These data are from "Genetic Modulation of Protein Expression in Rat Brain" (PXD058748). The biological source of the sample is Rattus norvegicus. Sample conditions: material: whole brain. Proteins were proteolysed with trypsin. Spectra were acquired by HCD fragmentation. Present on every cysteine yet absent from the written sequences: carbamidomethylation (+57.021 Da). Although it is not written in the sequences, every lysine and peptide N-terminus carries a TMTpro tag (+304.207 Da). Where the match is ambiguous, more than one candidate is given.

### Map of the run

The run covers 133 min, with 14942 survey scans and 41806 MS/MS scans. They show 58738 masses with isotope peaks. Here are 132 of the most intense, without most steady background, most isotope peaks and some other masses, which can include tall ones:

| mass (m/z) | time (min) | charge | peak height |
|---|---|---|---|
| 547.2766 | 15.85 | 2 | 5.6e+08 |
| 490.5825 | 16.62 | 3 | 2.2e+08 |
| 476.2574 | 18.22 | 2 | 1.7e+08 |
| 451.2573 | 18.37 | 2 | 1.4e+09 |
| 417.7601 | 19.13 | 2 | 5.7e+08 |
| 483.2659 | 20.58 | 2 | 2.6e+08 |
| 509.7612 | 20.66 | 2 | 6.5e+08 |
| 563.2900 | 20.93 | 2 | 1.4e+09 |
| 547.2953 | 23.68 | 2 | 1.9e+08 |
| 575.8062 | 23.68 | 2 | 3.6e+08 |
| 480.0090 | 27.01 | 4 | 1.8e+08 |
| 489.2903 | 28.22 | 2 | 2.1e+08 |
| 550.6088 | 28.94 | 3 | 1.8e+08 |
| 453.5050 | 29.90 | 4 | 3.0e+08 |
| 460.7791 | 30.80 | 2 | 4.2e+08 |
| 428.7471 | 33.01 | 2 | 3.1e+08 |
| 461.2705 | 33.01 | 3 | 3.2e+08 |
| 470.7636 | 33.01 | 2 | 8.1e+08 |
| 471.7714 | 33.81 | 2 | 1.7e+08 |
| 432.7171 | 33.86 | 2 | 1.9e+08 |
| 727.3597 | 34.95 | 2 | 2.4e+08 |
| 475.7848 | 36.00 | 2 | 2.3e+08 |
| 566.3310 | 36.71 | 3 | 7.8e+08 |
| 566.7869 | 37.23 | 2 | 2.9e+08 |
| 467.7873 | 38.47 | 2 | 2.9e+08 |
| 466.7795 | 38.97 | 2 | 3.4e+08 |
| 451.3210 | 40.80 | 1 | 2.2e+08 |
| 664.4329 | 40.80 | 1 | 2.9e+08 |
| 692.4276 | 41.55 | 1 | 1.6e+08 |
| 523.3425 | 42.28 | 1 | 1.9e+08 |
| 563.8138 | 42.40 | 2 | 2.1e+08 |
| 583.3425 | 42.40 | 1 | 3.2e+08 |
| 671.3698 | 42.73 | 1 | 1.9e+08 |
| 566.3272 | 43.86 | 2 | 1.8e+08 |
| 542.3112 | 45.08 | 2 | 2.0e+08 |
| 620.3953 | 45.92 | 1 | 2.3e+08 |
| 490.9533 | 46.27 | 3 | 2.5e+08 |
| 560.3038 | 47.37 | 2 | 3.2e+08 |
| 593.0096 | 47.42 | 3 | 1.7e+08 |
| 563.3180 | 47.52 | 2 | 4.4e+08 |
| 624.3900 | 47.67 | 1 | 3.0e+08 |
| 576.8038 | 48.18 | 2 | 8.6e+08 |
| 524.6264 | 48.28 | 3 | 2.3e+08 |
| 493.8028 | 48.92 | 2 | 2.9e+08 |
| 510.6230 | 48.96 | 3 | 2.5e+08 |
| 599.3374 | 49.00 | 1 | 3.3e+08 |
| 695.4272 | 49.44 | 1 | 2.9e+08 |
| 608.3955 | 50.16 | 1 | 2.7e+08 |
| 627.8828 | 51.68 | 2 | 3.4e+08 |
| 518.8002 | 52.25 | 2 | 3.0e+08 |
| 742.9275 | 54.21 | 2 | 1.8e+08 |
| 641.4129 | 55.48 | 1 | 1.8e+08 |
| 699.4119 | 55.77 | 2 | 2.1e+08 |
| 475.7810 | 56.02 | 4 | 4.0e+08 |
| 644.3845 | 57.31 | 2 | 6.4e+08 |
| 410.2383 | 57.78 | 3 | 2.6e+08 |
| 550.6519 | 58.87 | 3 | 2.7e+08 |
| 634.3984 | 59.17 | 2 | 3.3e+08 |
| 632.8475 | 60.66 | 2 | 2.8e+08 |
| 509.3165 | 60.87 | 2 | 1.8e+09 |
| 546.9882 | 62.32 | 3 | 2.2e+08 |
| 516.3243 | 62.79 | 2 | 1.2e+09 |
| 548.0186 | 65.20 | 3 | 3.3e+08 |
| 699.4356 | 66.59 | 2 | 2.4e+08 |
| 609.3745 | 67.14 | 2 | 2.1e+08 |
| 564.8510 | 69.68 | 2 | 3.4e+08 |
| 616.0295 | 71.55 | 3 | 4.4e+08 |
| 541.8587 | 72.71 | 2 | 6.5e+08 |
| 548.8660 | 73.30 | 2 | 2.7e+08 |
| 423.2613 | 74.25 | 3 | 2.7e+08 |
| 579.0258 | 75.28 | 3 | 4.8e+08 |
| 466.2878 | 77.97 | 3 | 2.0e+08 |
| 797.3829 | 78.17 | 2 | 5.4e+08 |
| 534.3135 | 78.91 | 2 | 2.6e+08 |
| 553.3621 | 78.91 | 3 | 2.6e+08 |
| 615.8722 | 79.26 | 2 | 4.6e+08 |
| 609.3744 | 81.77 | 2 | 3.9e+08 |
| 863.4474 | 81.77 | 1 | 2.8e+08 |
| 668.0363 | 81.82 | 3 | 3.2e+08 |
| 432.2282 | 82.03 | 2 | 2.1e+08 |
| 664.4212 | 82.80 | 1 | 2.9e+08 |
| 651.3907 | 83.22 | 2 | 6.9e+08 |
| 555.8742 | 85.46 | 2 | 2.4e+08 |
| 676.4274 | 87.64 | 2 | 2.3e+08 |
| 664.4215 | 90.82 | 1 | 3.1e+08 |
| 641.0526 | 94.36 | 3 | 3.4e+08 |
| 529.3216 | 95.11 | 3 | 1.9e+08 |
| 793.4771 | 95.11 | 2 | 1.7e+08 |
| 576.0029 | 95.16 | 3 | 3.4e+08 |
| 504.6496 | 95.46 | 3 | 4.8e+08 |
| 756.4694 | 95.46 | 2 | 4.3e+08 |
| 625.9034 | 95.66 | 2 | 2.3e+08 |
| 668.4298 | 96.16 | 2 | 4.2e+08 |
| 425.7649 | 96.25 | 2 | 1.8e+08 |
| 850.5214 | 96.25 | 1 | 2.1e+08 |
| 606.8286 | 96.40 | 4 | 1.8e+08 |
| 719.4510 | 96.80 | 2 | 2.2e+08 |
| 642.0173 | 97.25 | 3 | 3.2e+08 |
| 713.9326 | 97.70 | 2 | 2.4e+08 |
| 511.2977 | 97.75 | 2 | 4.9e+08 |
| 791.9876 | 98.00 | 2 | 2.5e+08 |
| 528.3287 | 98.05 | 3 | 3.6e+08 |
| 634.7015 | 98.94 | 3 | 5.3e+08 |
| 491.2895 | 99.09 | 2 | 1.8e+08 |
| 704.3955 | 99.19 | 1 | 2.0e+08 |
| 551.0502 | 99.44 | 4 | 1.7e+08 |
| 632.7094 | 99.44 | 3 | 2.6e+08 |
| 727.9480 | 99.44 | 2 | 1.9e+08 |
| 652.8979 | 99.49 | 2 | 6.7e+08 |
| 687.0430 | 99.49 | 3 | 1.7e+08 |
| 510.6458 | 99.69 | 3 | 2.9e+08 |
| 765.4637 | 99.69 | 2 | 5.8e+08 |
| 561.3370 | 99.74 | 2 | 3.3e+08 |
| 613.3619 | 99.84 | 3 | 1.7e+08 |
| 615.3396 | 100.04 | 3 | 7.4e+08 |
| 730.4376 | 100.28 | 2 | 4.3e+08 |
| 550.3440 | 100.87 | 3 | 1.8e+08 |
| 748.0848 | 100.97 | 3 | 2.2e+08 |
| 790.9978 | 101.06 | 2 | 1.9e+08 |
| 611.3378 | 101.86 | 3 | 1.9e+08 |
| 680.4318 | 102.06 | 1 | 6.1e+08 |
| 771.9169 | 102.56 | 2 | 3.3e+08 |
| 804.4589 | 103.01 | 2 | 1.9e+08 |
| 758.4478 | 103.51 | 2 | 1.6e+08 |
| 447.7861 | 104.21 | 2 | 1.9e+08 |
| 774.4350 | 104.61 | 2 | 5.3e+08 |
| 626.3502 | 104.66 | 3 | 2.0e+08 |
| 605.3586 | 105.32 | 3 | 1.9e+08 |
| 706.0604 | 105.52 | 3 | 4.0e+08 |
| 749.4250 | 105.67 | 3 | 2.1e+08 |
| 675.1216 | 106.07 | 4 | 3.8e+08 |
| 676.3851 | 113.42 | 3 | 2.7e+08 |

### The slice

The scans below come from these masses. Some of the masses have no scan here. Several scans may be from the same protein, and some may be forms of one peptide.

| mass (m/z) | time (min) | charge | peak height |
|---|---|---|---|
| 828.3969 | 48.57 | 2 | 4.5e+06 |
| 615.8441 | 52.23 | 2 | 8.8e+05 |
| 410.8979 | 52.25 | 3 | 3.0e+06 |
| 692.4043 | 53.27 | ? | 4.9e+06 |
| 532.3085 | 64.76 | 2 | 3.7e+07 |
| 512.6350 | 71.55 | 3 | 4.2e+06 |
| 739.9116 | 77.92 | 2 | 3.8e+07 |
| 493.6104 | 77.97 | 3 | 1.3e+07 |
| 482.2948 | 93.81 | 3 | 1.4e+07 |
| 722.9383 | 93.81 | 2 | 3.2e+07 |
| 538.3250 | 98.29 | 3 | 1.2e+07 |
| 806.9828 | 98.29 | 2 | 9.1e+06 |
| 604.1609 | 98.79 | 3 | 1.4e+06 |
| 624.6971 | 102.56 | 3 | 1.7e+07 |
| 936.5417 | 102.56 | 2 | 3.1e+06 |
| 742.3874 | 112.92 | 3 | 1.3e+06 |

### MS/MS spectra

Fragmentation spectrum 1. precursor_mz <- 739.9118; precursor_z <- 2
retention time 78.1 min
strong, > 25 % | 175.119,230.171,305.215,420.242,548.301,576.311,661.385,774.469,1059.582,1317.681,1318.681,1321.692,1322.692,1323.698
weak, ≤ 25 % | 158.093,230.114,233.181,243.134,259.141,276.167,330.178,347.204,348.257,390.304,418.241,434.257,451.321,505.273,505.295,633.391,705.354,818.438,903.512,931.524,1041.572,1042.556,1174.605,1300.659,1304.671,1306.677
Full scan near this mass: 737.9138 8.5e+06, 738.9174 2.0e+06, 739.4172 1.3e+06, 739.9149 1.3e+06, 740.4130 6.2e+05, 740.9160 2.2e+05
Identified fragments: 175.119 y1 +R, 276.167 y2 +T, 347.204 y3 +A, 418.241 y4 +A, 505.273 y5 +S, 576.311 y6 +A, 705.354 y7 +E, 818.438 y8 +L, 931.524 y9 +L, 1059.582 y10 +Q, 420.242 b1 +D, 548.301 b2 +Q, 661.385 b3 +L, 774.469 b4 +L, 903.512 b5 +E, 158.093 y1-NH3, 259.141 y2-NH3, 330.178 y3-NH3, 1041.572 y10-H2O, 1042.556 y10-NH3, 633.391 a3, 230.114 int ASA, 243.134 int LE, 305.215 whole tag
Proposed peptide: DQLLEASAATR
Estimated probability: 99%
Alternative assignments: none
From: Inositol 1,4,5-trisphosphate-gated calcium channel ITPR1 (Itpr1, P29994)

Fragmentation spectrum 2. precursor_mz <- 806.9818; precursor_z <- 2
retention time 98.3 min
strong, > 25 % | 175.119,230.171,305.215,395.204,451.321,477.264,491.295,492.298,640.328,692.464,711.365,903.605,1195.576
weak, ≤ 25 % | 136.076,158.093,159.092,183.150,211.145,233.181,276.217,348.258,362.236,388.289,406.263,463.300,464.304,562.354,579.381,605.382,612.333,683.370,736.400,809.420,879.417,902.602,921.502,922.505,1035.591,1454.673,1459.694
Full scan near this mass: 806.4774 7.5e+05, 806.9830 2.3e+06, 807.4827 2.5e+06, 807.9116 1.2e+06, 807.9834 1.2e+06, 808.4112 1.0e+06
Identified fragments: 451.321 y1 +K, 579.381 y2 +Q, 692.464 y3 +L, 902.602 y5 +PI, 362.236 b1 +G, 477.264 b2 +D, 640.328 b3 +Y, 711.365 b4 +A, 921.502 b6 +PI, 562.354 y2-NH3, 612.333 a3, 683.370 a4, 183.150 int PI-CO, 211.145 int PI, 136.076 imm Y, 305.215 whole tag
Proposed peptide: GDYAPILQK
Estimated probability: 95%
Alternative assignments: none
From: Dipeptidyl peptidase 3 (Dpp3, O55096)

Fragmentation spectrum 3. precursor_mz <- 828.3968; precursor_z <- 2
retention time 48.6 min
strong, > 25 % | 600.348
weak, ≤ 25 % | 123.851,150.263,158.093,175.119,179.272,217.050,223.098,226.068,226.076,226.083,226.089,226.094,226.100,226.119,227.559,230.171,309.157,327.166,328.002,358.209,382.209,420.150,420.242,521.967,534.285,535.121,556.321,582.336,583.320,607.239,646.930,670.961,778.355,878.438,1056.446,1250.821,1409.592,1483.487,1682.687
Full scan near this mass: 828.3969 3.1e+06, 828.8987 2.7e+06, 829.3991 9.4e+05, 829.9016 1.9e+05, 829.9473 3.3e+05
Identified fragments: 175.119 y1 +R, 600.348 y5, 878.438 y7 +YD, 420.242 b1 +D, 534.285 b2 +N, 778.355 b4 +ED, 1056.446 b6 +YD, 158.093 y1-NH3, 358.209 y3-NH3, 582.336 y5-H2O, 583.320 y5-NH3, 226.119 int PQ, 309.157 int PQT-H2O, 327.166 int PQT
Proposed peptide: DNEDYDPQTVR
Estimated probability: 80%
Alternative assignments: anything else - 20%
From: ubiquitinyl hydrolase 1 (Usp9x, A0A0G2K2C7), if the peptide is right

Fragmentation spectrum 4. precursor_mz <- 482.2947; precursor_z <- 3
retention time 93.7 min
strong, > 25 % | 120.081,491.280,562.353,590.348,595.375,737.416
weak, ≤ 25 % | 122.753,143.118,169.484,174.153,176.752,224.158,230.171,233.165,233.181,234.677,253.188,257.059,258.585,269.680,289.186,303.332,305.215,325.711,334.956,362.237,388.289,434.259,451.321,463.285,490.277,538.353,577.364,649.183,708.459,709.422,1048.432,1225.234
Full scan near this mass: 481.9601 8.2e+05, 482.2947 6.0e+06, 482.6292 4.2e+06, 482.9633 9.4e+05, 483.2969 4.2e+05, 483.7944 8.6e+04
Identified fragments: 451.321 y1 +K, 538.353 y2 +S, 269.680 y2++, 595.375 y3 +G, 708.459 y4 +I, 362.237 b1 +G, 491.280 b2 +E, 590.348 b3 +V, 737.416 b4 +F, 577.364 y3-H2O, 289.186 y3-H2O++, 463.285 a2, 562.353 a3, 709.422 a4, 120.081 imm F, 305.215 whole tag
Proposed peptide: GEVFIGSK
Estimated probability: 99%
Alternative assignments: none
From: ArfGAP with dual PH domains 1 (Adap1, A0A8I5ZRW6)

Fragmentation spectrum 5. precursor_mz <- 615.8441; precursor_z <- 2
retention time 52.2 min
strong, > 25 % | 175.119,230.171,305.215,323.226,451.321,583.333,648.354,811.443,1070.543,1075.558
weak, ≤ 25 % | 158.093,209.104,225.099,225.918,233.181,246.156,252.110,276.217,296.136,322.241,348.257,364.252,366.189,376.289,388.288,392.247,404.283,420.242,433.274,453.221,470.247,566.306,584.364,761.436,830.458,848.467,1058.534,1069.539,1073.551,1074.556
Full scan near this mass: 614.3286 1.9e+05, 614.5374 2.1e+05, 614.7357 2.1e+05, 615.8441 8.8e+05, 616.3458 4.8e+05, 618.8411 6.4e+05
Identified fragments: 175.119 y1 +R, 246.156 y2 +A, 470.247 y4 +SH, 583.333 y5 +L, 811.443 y7 +LD, 420.242 b1 +D, 648.354 b3 +LD, 761.436 b4 +L, 848.467 b5 +S, 158.093 y1-NH3, 366.189 y3-NH3, 453.221 y4-NH3, 566.306 y5-NH3, 830.458 b5-H2O, 392.247 a1, 209.104 int HA, 225.099 int SH, 296.136 int SHA, 305.215 whole tag
Proposed peptide: DLDLSHAR
Estimated probability: 99%
Alternative assignments: none
From: Reelin (Reln, P58751)

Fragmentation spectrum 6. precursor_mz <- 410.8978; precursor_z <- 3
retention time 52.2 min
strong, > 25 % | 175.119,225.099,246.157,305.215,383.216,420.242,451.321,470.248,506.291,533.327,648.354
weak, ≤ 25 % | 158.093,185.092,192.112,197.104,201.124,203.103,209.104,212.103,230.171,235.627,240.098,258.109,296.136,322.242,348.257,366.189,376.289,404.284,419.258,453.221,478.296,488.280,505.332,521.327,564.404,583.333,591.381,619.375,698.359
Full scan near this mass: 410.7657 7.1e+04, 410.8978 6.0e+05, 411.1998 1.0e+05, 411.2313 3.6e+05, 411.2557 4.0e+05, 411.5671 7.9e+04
The same neutral mass as scan 5, in a different charge state and at about the same time. The peaks in common include scan 5's b1, b3, y1, y2, y4 and y5.
Identified fragments: 175.119 y1 +R, 246.157 y2 +A, 383.216 y3 +H, 192.112 y3++, 470.248 y4 +S, 235.627 y4++, 583.333 y5 +L, 698.359 y6 +D, 420.242 b1 +D, 533.327 b2 +L, 648.354 b3 +D, 158.093 y1-NH3, 366.189 y3-NH3, 453.221 y4-NH3, 505.332 a2, 197.104 int SH-CO, 201.124 int LS, 209.104 int HA, 225.099 int SH, 296.136 int SHA, 305.215 whole tag
Proposed peptide: DLDLSHAR
Estimated probability: 99%
Alternative assignments: none
From: Reelin (Reln, P58751)

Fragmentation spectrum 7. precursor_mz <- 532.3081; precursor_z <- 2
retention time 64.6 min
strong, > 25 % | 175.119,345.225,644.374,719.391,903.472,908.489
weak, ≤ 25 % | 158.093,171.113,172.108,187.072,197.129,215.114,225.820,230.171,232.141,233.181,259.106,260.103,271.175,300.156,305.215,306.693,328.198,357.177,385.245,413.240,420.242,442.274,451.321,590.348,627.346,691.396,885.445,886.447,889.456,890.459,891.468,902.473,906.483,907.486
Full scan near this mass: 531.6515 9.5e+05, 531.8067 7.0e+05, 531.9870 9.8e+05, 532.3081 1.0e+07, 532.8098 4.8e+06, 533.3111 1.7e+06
Identified fragments: 175.119 y1 +R, 232.141 y2 +G, 345.225 y3 +I, 644.374 y6 +LGE, 420.242 b1 +D, 590.348 b3 +LG, 719.391 b4 +E, 158.093 y1-NH3, 215.114 y2-NH3, 328.198 y3-NH3, 627.346 y6-NH3, 691.396 a4, 171.113 int LG, 187.072 int GE, 300.156 int LGE, 357.177 int GEIG, 413.240 int LGEI, 305.215 whole tag
Proposed peptide: DLGEIGR
Estimated probability: 90%
Alternative assignments: none
From: mitogen-activated protein kinase kinase (Map2k4, A0ABK0L269)

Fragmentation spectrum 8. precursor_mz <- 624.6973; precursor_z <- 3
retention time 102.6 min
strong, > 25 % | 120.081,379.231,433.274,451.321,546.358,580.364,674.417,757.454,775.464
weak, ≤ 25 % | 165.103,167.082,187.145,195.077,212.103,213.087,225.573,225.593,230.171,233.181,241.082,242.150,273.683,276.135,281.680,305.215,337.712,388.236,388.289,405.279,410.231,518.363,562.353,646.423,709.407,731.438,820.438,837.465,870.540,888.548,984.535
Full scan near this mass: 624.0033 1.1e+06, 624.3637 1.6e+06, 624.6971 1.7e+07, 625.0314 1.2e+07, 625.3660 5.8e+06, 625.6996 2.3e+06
Identified fragments: 451.321 y1 +K, 580.364 y2 +E, 709.407 y3 +E, 837.465 y4 +Q, 984.535 y5 +F, 433.274 b1 +Q, 546.358 b2 +L, 674.417 b3 +Q, 775.464 b4 +T, 888.548 b5 +L, 562.353 y2-H2O, 281.680 y2-H2O++, 820.438 y4-NH3, 410.231 y4-H2O++, 757.454 b4-H2O, 870.540 b5-H2O, 405.279 a1, 518.363 a2, 646.423 a3, 242.150 int LQ, 276.135 int FQ, 120.081 imm F, 305.215 whole tag
Proposed peptide: QLQTLFQEEK
Estimated probability: 99%
Alternative assignments: none
From: UDP-glucose:glycoprotein glucosyltransferase 1 (Uggt1, Q9JLA3)

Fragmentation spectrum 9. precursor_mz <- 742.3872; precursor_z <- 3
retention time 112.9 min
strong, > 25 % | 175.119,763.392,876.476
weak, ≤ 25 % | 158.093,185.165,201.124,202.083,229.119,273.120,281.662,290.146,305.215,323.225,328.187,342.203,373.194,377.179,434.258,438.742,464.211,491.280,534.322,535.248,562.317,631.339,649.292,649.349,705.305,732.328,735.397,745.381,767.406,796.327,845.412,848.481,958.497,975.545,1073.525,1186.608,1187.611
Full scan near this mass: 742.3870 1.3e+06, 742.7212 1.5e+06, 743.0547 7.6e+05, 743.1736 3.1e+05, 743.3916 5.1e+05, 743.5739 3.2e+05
Identified fragments: 175.119 y1 +R, 290.146 y2 +D, 377.179 y3 +S, 464.211 y4 +S, 535.248 y5 +A, 649.292 y6 +N, 796.327 y7 +M[+15.9949], 434.258 b1 +E, 491.280 b2 +G, 562.317 b3 +A, 649.349 b4 +S, 763.392 b5 +N, 876.476 b6 +L, 975.545 b7 +V, 158.093 y1-NH3, 273.120 y2-NH3, 732.328 y7-CH4SO, 845.412 y8-CH4SO, 958.497 y9-CH4SO, 1073.525 y10-CH4SO, 1186.608 y11-CH4SO, 631.339 b4-H2O, 745.381 b5-H2O, 534.322 a3, 735.397 a5, 848.481 a6, 201.124 int ID-CO, 202.083 int SN, 229.119 int ID, 328.187 int VID, 342.203 int IDL, 305.215 whole tag, 1187.611 y11-CH4SO M+1
Proposed peptide: EGASNLVIDLIM[+15.9949]NASSDR
Estimated probability: 99%
Alternative assignments: none
From: Inositol 1,4,5-trisphosphate-gated calcium channel ITPR1 (Itpr1, P29994)

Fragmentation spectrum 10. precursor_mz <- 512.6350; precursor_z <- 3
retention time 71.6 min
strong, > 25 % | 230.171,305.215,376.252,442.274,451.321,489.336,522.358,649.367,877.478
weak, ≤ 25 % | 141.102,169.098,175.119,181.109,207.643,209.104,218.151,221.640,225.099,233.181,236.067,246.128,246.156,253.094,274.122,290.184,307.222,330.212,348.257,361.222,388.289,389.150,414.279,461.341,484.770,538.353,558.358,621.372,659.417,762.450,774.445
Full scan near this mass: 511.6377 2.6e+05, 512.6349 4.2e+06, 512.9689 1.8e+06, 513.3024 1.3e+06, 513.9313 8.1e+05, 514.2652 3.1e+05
Identified fragments: 451.321 y1 +K, 522.358 y2 +A, 659.417 y3 +H, 330.212 y3++, 774.445 y4 +D, 376.252 b1 +A, 489.336 b2 +I, 649.367 b3 +C, 762.450 b4 +L, 877.478 b5 +D, 348.257 a1, 461.341 a2, 621.372 a3, 181.109 int HA-CO, 209.104 int HA, 225.099 int DH-CO, 246.128 int IC-CO, 253.094 int DH, 274.122 int IC, 389.150 int CLD, 305.215 whole tag
Proposed peptide: AICLDHAK
Estimated probability: 99%
Alternative assignments: none
From: ubiquitinyl hydrolase 1 (Usp9x, A0A0G2K2C7)

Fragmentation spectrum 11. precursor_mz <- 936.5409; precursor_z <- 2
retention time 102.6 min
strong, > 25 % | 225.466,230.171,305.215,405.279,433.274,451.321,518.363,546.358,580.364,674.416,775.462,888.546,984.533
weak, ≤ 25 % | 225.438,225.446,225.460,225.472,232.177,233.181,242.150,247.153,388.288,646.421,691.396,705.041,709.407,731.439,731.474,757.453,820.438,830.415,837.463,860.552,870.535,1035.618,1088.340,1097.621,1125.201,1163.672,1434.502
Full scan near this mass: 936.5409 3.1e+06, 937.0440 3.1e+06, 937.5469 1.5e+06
Same neutral mass as scan 8, at another charge and at about the same time. The peaks in common include that scan's b3, b4, b5, y1, y2, y3, y4 and y5.
Identified fragments: 451.321 y1 +K, 580.364 y2 +E, 709.407 y3 +E, 837.463 y4 +Q, 984.533 y5 +F, 1097.621 y6 +L, 433.274 b1 +Q, 546.358 b2 +L, 674.416 b3 +Q, 775.462 b4 +T, 888.546 b5 +L, 1035.618 b6 +F, 1163.672 b7 +Q, 691.396 y3-H2O, 820.438 y4-NH3, 757.453 b4-H2O, 870.535 b5-H2O, 405.279 a1, 518.363 a2, 646.421 a3, 860.552 a5, 242.150 int LQ, 305.215 whole tag
Proposed peptide: QLQTLFQEEK
Estimated probability: 99%
Alternative assignments: none
From: UDP-glucose:glycoprotein glucosyltransferase 1 (Uggt1, Q9JLA3)

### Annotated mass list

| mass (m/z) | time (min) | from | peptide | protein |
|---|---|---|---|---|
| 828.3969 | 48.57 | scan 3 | DNEDYDPQTVR (uncertain) | Usp9x, if the peptide is right |
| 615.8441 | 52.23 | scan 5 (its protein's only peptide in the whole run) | DLDLSHAR | Reln (rests on one peptide) |
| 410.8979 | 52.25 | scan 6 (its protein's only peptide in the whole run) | DLDLSHAR | Reln (rests on one peptide) |
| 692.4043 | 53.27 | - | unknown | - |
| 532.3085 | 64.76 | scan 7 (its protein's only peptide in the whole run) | DLGEIGR | Map2k4 (rests on one peptide) |
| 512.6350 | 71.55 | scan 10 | AICLDHAK | Usp9x |
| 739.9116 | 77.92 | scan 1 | DQLLEASAATR | Itpr1 |
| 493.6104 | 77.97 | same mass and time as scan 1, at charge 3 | DQLLEASAATR | Itpr1 |
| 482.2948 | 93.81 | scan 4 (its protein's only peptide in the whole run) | GEVFIGSK | Adap1 (rests on one peptide) |
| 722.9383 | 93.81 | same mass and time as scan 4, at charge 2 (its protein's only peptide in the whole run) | GEVFIGSK | Adap1 (rests on one peptide) |
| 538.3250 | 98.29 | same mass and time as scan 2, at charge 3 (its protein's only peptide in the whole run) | GDYAPILQK | Dpp3 (rests on one peptide) |
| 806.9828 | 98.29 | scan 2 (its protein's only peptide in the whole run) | GDYAPILQK | Dpp3 (rests on one peptide) |
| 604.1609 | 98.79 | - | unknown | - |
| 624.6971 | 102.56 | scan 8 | QLQTLFQEEK | Uggt1 |
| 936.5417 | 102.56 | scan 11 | QLQTLFQEEK | Uggt1 |
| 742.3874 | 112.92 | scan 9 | EGASNLVIDLIM[+15.9949]NASSDR | Itpr1 |

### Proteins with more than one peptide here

- Scans 1 and 9: 2 peptides of Inositol 1,4,5-trisphosphate-gated calcium channel ITPR1 (Itpr1, P29994). These scans cover residues 1802-1819 and 1914-1924 of its 2750 residues.